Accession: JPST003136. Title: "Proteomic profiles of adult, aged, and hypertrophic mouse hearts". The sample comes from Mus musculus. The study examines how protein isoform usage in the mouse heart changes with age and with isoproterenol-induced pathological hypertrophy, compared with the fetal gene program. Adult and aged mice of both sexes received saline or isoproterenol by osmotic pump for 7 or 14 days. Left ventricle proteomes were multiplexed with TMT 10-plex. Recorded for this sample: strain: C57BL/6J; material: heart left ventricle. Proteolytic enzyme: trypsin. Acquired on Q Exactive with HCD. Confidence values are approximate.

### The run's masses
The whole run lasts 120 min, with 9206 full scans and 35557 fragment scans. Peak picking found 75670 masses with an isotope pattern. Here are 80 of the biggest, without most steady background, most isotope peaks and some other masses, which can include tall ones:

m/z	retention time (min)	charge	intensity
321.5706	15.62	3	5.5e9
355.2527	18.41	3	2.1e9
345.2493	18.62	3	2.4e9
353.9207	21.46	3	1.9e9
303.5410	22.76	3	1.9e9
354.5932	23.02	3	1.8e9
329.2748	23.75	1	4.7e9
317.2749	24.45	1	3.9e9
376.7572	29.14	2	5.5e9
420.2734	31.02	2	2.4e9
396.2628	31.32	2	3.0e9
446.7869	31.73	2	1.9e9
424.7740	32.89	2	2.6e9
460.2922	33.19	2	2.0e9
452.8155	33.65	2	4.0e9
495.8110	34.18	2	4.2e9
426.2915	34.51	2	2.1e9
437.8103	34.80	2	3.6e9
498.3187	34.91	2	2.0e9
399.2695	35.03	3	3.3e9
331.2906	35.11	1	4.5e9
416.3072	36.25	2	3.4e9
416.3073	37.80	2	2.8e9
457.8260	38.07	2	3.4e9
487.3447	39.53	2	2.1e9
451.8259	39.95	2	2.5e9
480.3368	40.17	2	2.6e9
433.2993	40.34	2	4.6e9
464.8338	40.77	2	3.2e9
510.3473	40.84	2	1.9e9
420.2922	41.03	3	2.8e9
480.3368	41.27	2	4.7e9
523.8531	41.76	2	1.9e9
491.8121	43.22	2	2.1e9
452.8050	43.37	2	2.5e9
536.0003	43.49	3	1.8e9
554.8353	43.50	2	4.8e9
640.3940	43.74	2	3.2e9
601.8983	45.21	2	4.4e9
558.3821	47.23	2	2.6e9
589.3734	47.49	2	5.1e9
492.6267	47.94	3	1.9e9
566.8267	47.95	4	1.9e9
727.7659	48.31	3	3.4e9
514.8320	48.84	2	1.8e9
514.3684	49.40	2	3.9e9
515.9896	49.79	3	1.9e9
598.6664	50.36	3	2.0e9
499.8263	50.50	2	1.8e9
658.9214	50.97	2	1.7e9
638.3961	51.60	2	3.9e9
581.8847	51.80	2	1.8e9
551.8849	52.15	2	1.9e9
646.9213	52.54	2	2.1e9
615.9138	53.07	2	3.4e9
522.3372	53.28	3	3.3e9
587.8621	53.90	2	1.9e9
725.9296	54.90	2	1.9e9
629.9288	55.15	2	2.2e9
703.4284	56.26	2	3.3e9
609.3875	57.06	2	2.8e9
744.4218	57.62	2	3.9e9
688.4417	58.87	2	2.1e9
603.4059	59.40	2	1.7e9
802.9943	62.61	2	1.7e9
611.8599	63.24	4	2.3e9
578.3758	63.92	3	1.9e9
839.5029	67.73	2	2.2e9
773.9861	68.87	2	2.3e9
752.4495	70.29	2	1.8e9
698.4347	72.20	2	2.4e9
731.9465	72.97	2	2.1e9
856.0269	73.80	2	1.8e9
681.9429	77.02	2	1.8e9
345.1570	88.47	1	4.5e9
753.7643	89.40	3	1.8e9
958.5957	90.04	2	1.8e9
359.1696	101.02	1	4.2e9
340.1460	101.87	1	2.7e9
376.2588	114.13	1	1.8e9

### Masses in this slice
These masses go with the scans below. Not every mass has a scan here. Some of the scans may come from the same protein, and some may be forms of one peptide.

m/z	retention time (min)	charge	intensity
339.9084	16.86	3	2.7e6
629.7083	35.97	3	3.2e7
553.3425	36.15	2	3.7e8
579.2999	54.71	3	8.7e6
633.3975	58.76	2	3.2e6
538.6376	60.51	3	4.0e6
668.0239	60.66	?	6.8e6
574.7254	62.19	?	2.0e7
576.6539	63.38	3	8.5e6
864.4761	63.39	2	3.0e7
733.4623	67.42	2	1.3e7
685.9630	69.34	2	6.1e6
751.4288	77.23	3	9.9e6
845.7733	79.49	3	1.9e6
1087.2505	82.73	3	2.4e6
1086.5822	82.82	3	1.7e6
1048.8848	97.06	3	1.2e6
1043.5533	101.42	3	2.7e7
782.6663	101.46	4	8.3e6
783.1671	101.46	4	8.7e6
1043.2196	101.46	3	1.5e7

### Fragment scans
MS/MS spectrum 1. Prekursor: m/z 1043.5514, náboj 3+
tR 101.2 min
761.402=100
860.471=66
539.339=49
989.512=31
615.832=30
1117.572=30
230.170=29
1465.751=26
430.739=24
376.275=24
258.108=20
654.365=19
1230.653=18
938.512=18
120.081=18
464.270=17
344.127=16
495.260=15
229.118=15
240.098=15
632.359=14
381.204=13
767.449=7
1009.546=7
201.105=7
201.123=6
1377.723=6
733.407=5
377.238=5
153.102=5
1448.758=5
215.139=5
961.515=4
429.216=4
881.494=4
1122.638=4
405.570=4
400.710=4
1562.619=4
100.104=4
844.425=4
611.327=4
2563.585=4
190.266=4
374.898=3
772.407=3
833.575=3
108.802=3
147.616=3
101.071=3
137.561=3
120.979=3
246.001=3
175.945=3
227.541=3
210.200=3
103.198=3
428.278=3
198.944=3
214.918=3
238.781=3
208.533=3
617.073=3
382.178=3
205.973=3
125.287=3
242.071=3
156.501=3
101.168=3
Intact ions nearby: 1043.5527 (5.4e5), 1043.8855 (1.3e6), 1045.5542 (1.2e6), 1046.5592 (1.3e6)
Candidate: (tmt)-FSPAEVEQLFALTPMDLAGNIDYK(tmt) selected as M+1 (confidence 99%)
Protein: Myosin regulatory light chain 2, atrial isoform (Myl7, Q9QVP4)
Fragment matches:
101.07  imm Q
120.08  imm F
201.12  internal EV-CO
215.14  internal LT
229.12  internal EV
230.17  cleaved tag
240.10  internal EQ-H2O
258.11  internal EQ
344.13  internal PMD
376.28  y1
377.24  b1
464.27  b2
539.34  y2
632.36  b4
654.37  y3
733.41  a5
761.40  b5
767.45  y4
860.47  b6
881.49  y5
938.51  y6
961.52  a7
989.51  b7
1009.55  y7
1117.57  b8
1122.64  y8
1230.65  b9
1377.72  b10
1448.76  b11
1465.75  y11

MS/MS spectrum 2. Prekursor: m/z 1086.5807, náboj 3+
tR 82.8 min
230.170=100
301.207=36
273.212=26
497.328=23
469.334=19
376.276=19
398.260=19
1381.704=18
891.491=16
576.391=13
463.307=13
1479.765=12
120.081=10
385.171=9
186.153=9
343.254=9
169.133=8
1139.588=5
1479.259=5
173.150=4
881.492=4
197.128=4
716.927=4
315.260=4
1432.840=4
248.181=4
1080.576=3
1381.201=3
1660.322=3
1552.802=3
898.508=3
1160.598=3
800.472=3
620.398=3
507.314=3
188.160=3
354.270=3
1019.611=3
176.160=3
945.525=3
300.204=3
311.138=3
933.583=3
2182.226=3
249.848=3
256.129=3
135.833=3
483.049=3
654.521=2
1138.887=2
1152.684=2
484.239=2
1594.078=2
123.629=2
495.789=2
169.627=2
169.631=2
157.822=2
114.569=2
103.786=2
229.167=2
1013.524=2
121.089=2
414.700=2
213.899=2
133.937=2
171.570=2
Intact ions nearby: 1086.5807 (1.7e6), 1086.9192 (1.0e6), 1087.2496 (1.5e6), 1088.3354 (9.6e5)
Candidate: (tmt)-APVPTGEVYFADSFDRGSLSGWILSK(tmt) (confidence 90%)
Protein: Calnexin (Canx, P35564)
Fragment matches:
120.08  imm F
169.13  internal PV-CO
197.13  internal PV
230.17  cleaved tag
256.13  internal PTG
273.21  a1
301.21  b1
311.14  internal YF
376.28  y1
385.17  internal PTGE
398.26  b2
463.31  y2
469.33  a3
484.24  internal PTGEV
497.33  b3
576.39  y3
716.93  y11 2+
881.49  b7
891.49  y14 2+
1019.61  y7
1080.58  prec-H2O 3+
1139.59  y18 2+
1381.20  y23 2+
1432.84  y11
1479.26  y25 2+
1479.77  y25 2+ M+1

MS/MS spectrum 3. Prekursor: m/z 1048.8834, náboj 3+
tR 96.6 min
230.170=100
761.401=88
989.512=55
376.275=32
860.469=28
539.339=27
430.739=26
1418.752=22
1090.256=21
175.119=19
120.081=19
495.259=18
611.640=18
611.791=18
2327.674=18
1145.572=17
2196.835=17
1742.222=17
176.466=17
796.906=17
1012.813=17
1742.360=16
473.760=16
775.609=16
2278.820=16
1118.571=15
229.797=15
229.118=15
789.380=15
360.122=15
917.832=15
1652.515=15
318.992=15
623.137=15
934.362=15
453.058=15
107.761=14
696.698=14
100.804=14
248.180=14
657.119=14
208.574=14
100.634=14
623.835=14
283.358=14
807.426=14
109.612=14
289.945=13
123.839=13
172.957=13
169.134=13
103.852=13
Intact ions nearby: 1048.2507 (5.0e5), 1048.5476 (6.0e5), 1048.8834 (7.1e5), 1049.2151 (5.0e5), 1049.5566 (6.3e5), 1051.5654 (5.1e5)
Candidate: (tmt)-FSPAEVEQLFALTPM(ox)DLAGNIDYK(tmt) selected as M+1 (confidence 30%) / (tmt)-FSPAEVEQ(deam)LFALTPM(ox)DLAGNIDYK(tmt) (confidence 20%) / (tmt)-FSPAEVEQLFALTPM(ox)DLAGN(deam)IDYK(tmt) (confidence 5%)
A deamidated peptide is hard to tell from a heavier isotope of the unmodified one.
Protein: Myosin regulatory light chain 2, atrial isoform (Myl7, Q9QVP4), if the peptide is right
Fragment matches (best match):
120.08  imm F
230.17  cleaved tag
360.12  internal PM(ox)D
376.28  y1
539.34  y2
761.40  b5
860.47  b6
989.51  b7

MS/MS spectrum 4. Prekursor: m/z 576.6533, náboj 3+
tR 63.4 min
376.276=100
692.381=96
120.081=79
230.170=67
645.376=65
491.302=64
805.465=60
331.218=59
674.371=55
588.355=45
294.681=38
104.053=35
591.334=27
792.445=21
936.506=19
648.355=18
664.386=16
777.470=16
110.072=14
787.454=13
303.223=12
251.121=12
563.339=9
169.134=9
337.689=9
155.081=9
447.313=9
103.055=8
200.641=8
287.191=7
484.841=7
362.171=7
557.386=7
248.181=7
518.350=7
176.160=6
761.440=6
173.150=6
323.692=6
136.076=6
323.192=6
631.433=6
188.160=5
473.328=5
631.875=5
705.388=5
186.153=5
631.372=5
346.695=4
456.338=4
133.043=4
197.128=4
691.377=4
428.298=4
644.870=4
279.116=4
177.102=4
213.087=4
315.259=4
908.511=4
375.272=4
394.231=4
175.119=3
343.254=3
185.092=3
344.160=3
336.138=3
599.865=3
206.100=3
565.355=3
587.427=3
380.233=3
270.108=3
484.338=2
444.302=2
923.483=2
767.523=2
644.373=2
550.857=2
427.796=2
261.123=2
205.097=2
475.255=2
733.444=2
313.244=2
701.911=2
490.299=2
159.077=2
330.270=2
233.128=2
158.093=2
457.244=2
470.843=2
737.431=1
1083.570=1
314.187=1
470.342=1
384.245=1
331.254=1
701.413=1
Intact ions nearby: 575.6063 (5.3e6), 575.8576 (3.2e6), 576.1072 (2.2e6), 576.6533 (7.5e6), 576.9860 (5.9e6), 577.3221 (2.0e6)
Candidate: (tmt)-TPYTIMFGPDK(tmt) (confidence 99%)
Protein: Calnexin (Canx, P35564)
Fragment matches:
104.05  imm M
120.08  imm F
136.08  imm Y
155.08  internal GP
177.10  internal FG-CO
185.09  internal PD-CO
205.10  internal FG
213.09  internal PD
230.17  cleaved tag
233.13  internal PY-CO
251.12  internal MF-CO
261.12  internal PY
270.11  internal GPD
279.12  internal MF
294.68  y3 2+
303.22  a1
314.19  y4-H2O 2+
323.19  y4 2+
331.22  b1
336.14  internal MFG
344.16  internal PYT-H2O
362.17  internal PYT
376.28  y1
475.26  internal PYTI
491.30  y2
563.34  a3
588.36  y3
591.33  b3
645.38  y4
664.39  a4
674.37  b4-H2O
692.38  b4
777.47  a5
787.45  b5-H2O
792.45  y5
805.47  b5
908.51  a6
923.48  y6
936.51  b6
1083.57  b7

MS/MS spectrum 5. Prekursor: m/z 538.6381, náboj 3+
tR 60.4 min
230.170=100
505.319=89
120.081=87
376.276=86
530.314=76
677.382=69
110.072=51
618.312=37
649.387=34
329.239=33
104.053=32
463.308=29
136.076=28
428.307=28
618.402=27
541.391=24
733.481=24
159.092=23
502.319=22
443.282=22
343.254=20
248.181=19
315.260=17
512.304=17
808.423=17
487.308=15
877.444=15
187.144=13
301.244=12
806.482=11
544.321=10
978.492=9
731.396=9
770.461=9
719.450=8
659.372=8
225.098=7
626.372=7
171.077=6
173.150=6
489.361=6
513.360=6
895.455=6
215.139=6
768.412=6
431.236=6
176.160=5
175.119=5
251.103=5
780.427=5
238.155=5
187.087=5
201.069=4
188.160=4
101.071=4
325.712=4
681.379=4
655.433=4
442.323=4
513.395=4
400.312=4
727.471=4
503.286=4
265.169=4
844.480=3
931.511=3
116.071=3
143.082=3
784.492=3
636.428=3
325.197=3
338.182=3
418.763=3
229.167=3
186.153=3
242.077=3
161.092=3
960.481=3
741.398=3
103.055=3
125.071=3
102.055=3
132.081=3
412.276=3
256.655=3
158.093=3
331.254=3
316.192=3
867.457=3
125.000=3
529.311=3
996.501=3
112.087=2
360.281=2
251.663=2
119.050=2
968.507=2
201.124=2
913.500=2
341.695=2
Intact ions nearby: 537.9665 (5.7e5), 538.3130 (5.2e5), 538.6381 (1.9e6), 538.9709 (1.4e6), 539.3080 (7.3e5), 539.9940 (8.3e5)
Candidate: (tmt)-VNSFMSTLEK(tmt) (confidence 99%)
Protein: Apolipoprotein A-IV (Apoa4, P06728)
Fragment matches:
102.06  imm E
104.05  imm M
120.08  imm F
187.14  internal TL-CO
215.14  internal TL
230.17  cleaved tag
301.24  a1
329.24  b1
376.28  y1
443.28  b2
487.31  y2-H2O
502.32  a3
505.32  y2
512.30  b3-H2O
530.31  b3
618.40  y3
649.39  a4
659.37  b4-H2O
677.38  b4
719.45  y4
780.43  a5
806.48  y5
808.42  b5
867.46  a6
877.44  b6-H2O
895.46  b6
968.51  a7
978.49  b7-H2O
996.50  b7

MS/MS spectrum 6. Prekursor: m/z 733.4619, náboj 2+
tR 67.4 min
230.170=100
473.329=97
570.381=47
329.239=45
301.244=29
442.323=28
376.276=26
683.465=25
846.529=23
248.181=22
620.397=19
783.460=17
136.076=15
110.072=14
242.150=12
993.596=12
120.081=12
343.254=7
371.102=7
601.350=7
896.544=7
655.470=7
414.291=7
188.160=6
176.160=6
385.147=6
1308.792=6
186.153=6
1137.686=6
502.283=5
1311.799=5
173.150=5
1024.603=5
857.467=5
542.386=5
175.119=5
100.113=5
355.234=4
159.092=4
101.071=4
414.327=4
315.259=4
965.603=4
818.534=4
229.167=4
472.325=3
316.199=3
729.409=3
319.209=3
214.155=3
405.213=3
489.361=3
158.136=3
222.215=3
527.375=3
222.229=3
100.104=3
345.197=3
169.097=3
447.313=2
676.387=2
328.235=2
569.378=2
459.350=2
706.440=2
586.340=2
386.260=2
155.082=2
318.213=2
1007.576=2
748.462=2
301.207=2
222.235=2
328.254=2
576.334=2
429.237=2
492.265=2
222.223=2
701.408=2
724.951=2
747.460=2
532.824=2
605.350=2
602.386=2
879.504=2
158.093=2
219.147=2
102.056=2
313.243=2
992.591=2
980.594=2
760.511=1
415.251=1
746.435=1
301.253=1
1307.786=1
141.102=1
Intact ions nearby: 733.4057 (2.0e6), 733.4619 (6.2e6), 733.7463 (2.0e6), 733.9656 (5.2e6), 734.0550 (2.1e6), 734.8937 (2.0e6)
Candidate: (tmt)-VIQIYFPK(tmt) (confidence 99%)
Protein: Small ribosomal subunit protein mS22 (Mrps22, Q9CXW2)
Fragment matches:
101.07  imm Q
120.08  imm F
136.08  imm Y
214.16  internal IQ-CO
230.17  cleaved tag
242.15  internal IQ
301.24  a1
329.24  b1
355.23  internal IQI
376.28  y1
405.21  internal QIY
414.33  a2
442.32  b2
473.33  y2
542.39  a3
570.38  b3
602.39  y3-H2O
620.40  y3
655.47  a4
683.47  b4
724.95  prec-NH3 2+
783.46  y4
818.53  a5
846.53  b5
896.54  y5
965.60  a6
993.60  b6
1007.58  y6-NH3
1024.60  y6
1137.69  y7

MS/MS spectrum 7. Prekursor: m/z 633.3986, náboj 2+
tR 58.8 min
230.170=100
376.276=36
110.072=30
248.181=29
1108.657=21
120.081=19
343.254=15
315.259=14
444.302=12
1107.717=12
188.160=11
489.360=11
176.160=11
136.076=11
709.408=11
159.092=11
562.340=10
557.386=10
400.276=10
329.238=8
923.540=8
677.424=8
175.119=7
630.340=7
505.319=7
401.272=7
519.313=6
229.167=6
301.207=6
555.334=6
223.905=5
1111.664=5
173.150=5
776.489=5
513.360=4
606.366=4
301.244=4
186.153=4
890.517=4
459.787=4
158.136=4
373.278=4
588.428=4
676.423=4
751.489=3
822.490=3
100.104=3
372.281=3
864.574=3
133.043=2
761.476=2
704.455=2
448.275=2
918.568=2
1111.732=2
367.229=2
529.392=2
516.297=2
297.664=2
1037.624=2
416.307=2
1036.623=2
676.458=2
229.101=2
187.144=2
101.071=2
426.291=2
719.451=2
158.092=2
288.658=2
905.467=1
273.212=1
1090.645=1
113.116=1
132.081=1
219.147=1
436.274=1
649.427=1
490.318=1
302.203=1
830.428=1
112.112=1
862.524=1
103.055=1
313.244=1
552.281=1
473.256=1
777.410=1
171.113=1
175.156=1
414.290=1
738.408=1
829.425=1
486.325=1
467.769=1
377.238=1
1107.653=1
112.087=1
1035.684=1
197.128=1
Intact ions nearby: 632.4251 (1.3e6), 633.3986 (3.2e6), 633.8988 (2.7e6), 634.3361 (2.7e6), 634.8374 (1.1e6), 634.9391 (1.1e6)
Candidate: (tmt)-LTLFGEK(tmt) (confidence 99%)
Protein: Myosin regulatory light chain 2, atrial isoform (Myl7, Q9QVP4)
Fragment matches:
120.08  imm F
230.17  cleaved tag
315.26  a1
343.25  b1
376.28  y1
416.31  a2
426.29  b2-H2O
444.30  b2
505.32  y2
529.39  a3
557.39  b3
562.34  y3
676.46  a4
704.46  b4
709.41  y4
761.48  b5
822.49  y5
862.52  a6
890.52  b6
923.54  y6

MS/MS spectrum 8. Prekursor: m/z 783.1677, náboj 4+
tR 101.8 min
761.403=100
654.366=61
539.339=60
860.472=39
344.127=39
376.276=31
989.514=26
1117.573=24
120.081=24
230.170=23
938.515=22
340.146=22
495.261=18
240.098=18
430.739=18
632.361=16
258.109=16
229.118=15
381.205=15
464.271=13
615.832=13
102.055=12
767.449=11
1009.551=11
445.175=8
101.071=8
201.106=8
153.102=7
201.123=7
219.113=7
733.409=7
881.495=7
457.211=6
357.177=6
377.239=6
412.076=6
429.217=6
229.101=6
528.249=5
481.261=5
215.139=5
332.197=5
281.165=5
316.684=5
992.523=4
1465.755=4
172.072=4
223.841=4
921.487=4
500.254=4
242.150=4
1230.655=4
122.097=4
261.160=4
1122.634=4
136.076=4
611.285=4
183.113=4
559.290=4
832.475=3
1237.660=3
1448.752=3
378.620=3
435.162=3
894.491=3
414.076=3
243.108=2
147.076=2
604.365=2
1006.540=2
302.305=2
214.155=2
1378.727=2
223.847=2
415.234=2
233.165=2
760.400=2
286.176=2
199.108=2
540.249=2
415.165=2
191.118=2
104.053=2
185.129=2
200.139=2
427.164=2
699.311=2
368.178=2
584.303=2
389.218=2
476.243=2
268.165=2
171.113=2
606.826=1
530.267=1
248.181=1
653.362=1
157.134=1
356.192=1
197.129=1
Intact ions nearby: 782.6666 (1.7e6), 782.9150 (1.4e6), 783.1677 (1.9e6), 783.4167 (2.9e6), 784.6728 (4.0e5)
Candidate: (tmt)-FSPAEVEQLFALTPMDLAGNIDYK(tmt) selected as M+2 (confidence 99%)
Protein: Myosin regulatory light chain 2, atrial isoform (Myl7, Q9QVP4)
Fragment matches:
101.07  imm Q
102.06  imm E
104.05  imm M
120.08  imm F
136.08  imm Y
157.13  internal AL-CO
171.11  internal TP-CO
172.07  internal GN
185.13  internal AL
191.12  internal FA-CO
197.13  internal LT-H2O
199.11  internal TP
201.11  internal PM-CO
201.12  internal EV-CO
214.16  internal QL-CO
215.14  internal LT
219.11  internal FA
229.10  internal PM
229.12  internal EV
230.17  cleaved tag
233.17  internal LF-CO
240.10  internal EQ-H2O
242.15  internal QL
243.11  internal AGN
258.11  internal EQ
261.16  internal LF
268.17  internal ALT-H2O
286.18  internal ALT
332.20  internal LFA
344.13  internal PMD
356.19  internal LAGN
357.18  internal VEQ
376.28  y1
377.24  b1
389.22  internal QLF
445.18  internal TPMD
457.21  internal PMDL
464.27  b2
528.25  internal PMDLA
539.34  y2
604.37  a4
632.36  b4
654.37  y3
733.41  a5
761.40  b5
767.45  y4
832.48  a6
860.47  b6
881.50  y5
921.49  y6-NH3
938.52  y6
989.51  b7
992.52  y7-NH3
1009.55  y7
1117.57  b8
1122.63  y8
1230.66  b9
1237.66  y9
1448.75  b11
1465.76  y11

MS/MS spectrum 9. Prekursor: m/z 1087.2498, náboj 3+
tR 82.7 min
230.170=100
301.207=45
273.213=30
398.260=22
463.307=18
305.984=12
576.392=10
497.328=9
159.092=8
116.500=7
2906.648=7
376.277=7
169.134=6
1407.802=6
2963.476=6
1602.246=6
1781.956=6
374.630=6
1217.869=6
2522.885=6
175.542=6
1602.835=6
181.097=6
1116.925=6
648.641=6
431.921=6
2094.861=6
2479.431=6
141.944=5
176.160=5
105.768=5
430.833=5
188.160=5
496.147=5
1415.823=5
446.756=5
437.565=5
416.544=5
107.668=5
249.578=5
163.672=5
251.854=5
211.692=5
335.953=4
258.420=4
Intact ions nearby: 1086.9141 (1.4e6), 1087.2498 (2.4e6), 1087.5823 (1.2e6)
Candidate: (tmt)-APVPTGEVYFADSFDRGSLSGWILSK(tmt) selected as M+2 (confidence 90%)
Protein: Calnexin (Canx, P35564)
Fragment matches:
159.09  imm W
230.17  cleaved tag
273.21  a1
301.21  b1
376.28  y1
398.26  b2
463.31  y2
497.33  b3
576.39  y3
1415.82  y11-NH3

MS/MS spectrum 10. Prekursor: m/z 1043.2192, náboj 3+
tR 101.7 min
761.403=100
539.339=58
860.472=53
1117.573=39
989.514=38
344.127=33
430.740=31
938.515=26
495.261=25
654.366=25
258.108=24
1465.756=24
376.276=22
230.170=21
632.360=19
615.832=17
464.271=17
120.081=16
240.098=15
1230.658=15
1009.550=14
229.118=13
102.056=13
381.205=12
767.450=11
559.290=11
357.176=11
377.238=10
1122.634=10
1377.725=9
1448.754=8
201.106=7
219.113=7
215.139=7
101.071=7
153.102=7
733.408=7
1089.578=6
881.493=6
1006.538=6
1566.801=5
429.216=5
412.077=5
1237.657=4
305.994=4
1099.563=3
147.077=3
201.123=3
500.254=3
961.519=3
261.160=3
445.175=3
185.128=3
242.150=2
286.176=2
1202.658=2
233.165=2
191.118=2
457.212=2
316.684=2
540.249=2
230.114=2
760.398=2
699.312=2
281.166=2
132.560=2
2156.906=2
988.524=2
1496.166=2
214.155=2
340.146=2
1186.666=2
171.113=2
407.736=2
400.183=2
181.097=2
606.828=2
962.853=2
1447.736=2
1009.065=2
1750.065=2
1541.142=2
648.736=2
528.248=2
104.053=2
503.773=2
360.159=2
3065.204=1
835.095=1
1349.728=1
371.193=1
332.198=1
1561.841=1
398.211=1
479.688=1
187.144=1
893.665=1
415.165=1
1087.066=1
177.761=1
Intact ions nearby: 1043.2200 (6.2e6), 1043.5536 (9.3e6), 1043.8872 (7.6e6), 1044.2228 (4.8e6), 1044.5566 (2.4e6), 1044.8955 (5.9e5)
Candidate: (tmt)-FSPAEVEQLFALTPMDLAGNIDYK(tmt) (confidence 99%)
Protein: Myosin regulatory light chain 2, atrial isoform (Myl7, Q9QVP4)
Fragment matches:
101.07  imm Q
102.06  imm E
104.05  imm M
120.08  imm F
185.13  internal AL
187.14  internal LT-CO
191.12  internal FA-CO
201.12  internal EV-CO
214.16  internal QL-CO
215.14  internal LT
219.11  internal FA
229.12  internal EV
230.11  internal EQ-CO
230.17  cleaved tag
233.17  internal LF-CO
240.10  internal EQ-H2O
242.15  internal QL
258.11  internal EQ
261.16  internal LF
286.18  internal ALT
332.20  internal LFA
344.13  internal PMD
357.18  internal VEQ
360.16  internal MDL
371.19  internal EQL
376.28  y1
377.24  b1
400.18  internal GNID
445.18  internal TPMD
457.21  internal PMDL
464.27  b2
528.25  internal PMDLA
539.34  y2
632.36  b4
654.37  y3
733.41  a5
761.40  b5
767.45  y4
860.47  b6
881.49  y5
938.52  y6
961.52  a7
989.51  b7
1009.55  y7
1089.58  a8
1099.56  b8-H2O
1117.57  b8
1122.63  y8
1202.66  a9
1230.66  b9
1237.66  y9
1349.73  a10
1377.73  b10
1447.74  y11-H2O
1448.75  b11
1465.76  y11
1561.84  b12
1566.80  y12

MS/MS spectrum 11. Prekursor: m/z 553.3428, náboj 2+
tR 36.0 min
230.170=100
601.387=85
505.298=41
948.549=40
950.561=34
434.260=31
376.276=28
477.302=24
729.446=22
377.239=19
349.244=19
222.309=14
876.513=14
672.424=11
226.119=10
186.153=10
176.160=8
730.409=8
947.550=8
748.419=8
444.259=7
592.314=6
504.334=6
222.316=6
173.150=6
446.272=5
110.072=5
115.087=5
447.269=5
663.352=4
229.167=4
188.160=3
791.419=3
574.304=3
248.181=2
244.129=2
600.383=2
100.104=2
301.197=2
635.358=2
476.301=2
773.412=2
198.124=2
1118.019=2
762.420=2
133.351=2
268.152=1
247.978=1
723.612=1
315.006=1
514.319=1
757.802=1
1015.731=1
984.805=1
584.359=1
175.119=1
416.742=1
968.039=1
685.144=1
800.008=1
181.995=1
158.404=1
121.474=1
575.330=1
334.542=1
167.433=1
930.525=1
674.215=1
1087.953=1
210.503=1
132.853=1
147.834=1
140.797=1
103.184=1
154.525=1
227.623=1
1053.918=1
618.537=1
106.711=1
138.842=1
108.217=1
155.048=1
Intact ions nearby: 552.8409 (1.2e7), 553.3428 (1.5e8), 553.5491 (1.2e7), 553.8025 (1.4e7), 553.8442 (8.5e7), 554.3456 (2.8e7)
Candidate: no reliable match

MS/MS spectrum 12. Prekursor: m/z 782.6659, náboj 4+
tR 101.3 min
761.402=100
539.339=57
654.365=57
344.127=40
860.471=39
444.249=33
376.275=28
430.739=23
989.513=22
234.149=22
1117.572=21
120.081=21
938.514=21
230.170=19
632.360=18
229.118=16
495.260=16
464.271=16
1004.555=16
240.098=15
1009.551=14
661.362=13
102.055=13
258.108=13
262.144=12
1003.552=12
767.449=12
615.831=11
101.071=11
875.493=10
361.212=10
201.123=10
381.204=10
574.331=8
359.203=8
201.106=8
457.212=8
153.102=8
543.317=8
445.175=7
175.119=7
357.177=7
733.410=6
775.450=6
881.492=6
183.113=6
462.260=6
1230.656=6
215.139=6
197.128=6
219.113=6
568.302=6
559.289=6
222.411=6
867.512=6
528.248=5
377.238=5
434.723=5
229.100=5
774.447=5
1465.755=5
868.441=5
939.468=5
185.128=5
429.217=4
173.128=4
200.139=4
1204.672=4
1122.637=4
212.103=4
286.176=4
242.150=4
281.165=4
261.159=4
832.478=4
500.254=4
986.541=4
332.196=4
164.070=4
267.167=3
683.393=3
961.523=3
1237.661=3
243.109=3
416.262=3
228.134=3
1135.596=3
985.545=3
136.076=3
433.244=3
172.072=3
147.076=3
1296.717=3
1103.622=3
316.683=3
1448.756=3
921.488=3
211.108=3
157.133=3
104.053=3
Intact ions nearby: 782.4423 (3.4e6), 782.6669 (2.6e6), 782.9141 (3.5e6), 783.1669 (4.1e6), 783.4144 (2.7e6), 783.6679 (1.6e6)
The same neutral mass as scan 10, in a different charge state and at about the same time. The peaks in common include that scan's y3, y4, y5, y6, y7, y8, y9 and y11.
Candidate: (tmt)-FSPAEVEQLFALTPMDLAGNIDYK(tmt) (confidence 99%)
Protein: Myosin regulatory light chain 2, atrial isoform (Myl7, Q9QVP4)
Fragment matches:
101.07  imm Q
102.06  imm E
104.05  imm M
120.08  imm F
136.08  imm Y
157.13  internal AL-CO
172.07  internal GN
185.13  internal AL
197.13  internal LT-H2O
200.14  internal NI-CO
201.11  internal PM-CO
201.12  internal EV-CO
211.11  internal EV-H2O
215.14  internal LT
219.11  internal FA
228.13  internal NI
229.10  internal PM
229.12  internal EV
230.17  cleaved tag
240.10  internal EQ-H2O
242.15  internal QL
243.11  internal AGN
258.11  internal EQ
261.16  internal LF
286.18  internal ALT
332.20  internal LFA
344.13  internal PMD
357.18  internal VEQ
376.28  y1
377.24  b1
433.24  internal FALT
445.18  internal TPMD
457.21  internal PMDL
464.27  b2
528.25  internal PMDLA
539.34  y2
543.32  b3-H2O
632.36  b4
654.37  y3
733.41  a5
761.40  b5
767.45  y4
832.48  a6
860.47  b6
881.49  y5
921.49  y6-NH3
938.51  y6
961.52  a7
989.51  b7
1009.55  y7
1117.57  b8
1122.64  y8
1230.66  b9
1237.66  y9
1448.76  b11
1465.76  y11

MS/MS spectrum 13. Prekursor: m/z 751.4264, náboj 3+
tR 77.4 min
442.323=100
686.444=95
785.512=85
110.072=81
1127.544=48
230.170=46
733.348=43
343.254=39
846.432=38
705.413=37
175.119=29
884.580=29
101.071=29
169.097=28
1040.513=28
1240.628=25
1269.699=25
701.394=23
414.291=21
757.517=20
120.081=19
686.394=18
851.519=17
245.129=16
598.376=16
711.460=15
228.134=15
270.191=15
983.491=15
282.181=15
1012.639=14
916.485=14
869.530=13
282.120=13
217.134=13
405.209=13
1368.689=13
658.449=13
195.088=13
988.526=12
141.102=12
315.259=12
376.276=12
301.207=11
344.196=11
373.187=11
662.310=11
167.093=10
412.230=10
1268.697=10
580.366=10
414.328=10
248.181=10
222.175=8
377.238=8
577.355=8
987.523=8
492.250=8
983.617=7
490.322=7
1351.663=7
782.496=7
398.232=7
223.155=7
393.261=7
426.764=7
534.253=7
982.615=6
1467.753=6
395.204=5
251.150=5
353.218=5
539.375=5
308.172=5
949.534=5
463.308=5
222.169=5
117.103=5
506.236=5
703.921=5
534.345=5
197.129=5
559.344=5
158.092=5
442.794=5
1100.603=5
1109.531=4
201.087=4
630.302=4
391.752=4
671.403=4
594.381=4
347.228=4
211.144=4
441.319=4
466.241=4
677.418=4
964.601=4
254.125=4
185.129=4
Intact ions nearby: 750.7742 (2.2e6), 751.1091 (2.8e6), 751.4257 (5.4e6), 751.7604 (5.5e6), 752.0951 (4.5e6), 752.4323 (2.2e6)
Candidate: (tmt)-LVPFVVQLSGHLAQETER (confidence 99%)
Protein: Apolipoprotein A-IV (Apoa4, P06728)
Fragment matches:
101.07  imm Q
110.07  imm H
120.08  imm F
158.09  y1-NH3
167.09  internal GH-CO
175.12  y1
185.13  internal LA
195.09  internal GH
197.13  internal VP
217.13  internal PF-CO
223.16  internal HL-CO
228.13  internal VQ
230.17  cleaved tag
245.13  internal PF
251.15  internal HL
282.12  internal SGH
308.17  internal GHL
315.26  a1
343.25  b1
344.20  internal VPF
395.20  internal LSGH
405.21  y3
414.33  a2
442.32  b2
492.25  y8 2+
534.25  y4
539.38  b3
658.45  a4
662.31  y5
686.44  b4
703.92  b11 2+
733.35  y6
757.52  a5
785.51  b5
846.43  y7
884.58  b6
983.49  y8
1012.64  b7
1040.51  y9
1109.53  y10-H2O
1127.54  y10
1240.63  y11
1351.66  y12-NH3
1368.69  y12
1467.75  y13

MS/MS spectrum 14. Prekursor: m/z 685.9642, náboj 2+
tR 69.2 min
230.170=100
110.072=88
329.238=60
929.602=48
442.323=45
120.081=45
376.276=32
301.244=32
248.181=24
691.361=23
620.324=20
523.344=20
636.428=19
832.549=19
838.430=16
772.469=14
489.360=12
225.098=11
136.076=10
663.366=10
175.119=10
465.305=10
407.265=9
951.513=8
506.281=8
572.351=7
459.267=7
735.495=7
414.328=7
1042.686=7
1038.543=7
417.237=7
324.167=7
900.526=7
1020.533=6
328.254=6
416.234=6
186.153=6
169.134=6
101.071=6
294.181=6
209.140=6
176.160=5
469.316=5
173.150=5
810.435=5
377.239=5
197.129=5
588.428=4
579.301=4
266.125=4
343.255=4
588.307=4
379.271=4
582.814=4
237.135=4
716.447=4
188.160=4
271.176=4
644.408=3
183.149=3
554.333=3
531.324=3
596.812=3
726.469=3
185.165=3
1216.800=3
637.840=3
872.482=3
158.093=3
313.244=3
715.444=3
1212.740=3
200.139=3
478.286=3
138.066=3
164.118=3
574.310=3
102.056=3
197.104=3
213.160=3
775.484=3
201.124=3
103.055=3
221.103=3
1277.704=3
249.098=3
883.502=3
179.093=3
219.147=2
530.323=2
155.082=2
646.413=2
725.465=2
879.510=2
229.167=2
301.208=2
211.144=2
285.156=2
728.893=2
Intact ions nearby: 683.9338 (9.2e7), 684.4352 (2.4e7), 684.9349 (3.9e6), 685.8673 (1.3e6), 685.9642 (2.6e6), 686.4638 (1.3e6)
Candidate: (tmt)-VLPPVIFK(tmt) (confidence 99%)
Protein: Small ribosomal subunit protein mS22 (Mrps22, Q9CXW2)
Fragment matches:
120.08  imm F
230.17  cleaved tag
294.18  internal PPV
301.24  a1
329.24  b1
376.28  y1
407.27  internal LPPV
414.33  a2
442.32  b2
465.31  y6 2+
523.34  y2
554.33  internal PPVIF
636.43  b4
735.50  b5
832.55  y5
929.60  y6
1042.69  y7

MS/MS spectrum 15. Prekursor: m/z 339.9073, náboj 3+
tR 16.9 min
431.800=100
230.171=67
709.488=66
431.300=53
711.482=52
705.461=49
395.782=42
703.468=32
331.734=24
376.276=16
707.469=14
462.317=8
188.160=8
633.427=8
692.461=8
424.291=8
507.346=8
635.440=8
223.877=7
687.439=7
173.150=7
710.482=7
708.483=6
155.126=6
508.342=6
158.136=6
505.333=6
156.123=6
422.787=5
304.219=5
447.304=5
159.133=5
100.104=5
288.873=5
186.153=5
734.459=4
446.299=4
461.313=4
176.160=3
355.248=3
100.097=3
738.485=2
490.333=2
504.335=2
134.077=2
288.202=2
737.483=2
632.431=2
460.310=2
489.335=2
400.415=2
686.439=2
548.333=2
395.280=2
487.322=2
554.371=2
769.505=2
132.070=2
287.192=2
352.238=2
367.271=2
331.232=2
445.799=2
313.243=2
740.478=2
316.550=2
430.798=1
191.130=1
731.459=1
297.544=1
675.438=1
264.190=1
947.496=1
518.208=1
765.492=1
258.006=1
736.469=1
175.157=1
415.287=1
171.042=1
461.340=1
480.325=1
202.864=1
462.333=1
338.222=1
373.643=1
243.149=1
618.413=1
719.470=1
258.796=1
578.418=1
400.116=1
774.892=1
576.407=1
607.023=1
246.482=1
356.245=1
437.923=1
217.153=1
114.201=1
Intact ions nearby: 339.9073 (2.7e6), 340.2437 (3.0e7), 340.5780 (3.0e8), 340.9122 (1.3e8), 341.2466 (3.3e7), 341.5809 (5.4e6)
Candidate: no reliable match

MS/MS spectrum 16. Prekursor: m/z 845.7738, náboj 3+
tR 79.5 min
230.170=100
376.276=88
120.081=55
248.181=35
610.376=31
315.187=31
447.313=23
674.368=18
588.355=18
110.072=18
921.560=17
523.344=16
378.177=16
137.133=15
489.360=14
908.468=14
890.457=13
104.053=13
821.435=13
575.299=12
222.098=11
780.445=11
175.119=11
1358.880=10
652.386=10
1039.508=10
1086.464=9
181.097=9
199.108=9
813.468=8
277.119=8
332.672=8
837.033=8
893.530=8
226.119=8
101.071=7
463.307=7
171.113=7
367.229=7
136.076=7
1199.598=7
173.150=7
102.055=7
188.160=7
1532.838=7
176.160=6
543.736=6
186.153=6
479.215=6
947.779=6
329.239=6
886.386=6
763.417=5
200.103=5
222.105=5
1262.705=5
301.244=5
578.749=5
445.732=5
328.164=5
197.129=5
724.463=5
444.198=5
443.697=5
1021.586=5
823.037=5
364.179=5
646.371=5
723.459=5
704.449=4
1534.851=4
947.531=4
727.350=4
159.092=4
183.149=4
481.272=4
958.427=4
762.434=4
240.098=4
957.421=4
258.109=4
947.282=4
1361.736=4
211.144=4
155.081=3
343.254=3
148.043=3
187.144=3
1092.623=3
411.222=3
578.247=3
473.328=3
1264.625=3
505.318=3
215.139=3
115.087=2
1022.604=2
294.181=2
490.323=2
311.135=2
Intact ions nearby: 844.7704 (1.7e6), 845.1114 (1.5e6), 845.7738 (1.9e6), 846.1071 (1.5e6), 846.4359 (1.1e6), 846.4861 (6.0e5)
Candidate: (tmt)-GSSNVFSMFEQAQIQEFK(tmt) (confidence 99%)
Protein: Myosin regulatory light chain 2, atrial isoform (Myl7, Q9QVP4)
Fragment matches:
101.07  imm Q
102.06  imm E
104.05  imm M
120.08  imm F
230.17  cleaved tag
328.16  internal QAQ
376.28  y1
523.34  y2
575.30  b4
646.37  a5
652.39  y3
674.37  b5
762.43  y4-H2O
763.42  y4-NH3
780.45  y4
821.44  b6
890.46  b7-H2O
893.53  y5
908.47  b7
1021.59  y6
1039.51  b8
1092.62  y7

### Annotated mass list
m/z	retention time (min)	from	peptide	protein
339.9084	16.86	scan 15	unknown	-
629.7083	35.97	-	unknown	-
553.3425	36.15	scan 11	unknown	-
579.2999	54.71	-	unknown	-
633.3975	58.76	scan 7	(tmt)-LTLFGEK(tmt)	Myl7
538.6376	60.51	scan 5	(tmt)-VNSFMSTLEK(tmt)	Apoa4
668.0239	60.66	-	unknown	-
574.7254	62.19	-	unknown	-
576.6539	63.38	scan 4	(tmt)-TPYTIMFGPDK(tmt)	Canx
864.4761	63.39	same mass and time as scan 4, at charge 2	(tmt)-TPYTIMFGPDK(tmt)	Canx
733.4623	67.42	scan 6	(tmt)-VIQIYFPK(tmt)	Mrps22
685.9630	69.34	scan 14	(tmt)-VLPPVIFK(tmt)	Mrps22
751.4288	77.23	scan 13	(tmt)-LVPFVVQLSGHLAQETER	Apoa4
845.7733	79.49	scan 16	(tmt)-GSSNVFSMFEQAQIQEFK(tmt)	Myl7
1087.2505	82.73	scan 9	(tmt)-APVPTGEVYFADSFDRGSLSGWILSK(tmt) selected as M+2	Canx
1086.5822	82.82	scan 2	(tmt)-APVPTGEVYFADSFDRGSLSGWILSK(tmt)	Canx
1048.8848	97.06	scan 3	(tmt)-FSPAEVEQLFALTPM(ox)DLAGNIDYK(tmt) selected as M+1 (only a guess)	Myl7, if the peptide is right
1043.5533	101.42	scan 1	(tmt)-FSPAEVEQLFALTPMDLAGNIDYK(tmt) selected as M+1	Myl7
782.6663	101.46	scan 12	(tmt)-FSPAEVEQLFALTPMDLAGNIDYK(tmt)	Myl7
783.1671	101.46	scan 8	(tmt)-FSPAEVEQLFALTPMDLAGNIDYK(tmt) selected as M+2	Myl7
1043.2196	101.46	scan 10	(tmt)-FSPAEVEQLFALTPMDLAGNIDYK(tmt)	Myl7

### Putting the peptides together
- Scans 1, 7, 8, 10, 12 and 16: 3 peptides of Myosin regulatory light chain 2, atrial isoform (Myl7, Q9QVP4). These scans cover residues 21-38, 91-97 and 138-161 of its 175 residues. Scan 3 may belong here too.
- Scans 2, 4 and 9: 2 peptides of Calnexin (Canx, P35564). These scans cover residues 63-88 and 184-194 of its 591 residues.
- Scans 5 and 13: 2 peptides of Apolipoprotein A-IV (Apoa4, P06728). These scans cover residues 80-97 and 351-360 of its 395 residues.
- Scans 6 and 14: 2 peptides of Small ribosomal subunit protein mS22 (Mrps22, Q9CXW2). These scans cover residues 191-198 and 203-210 of its 359 residues.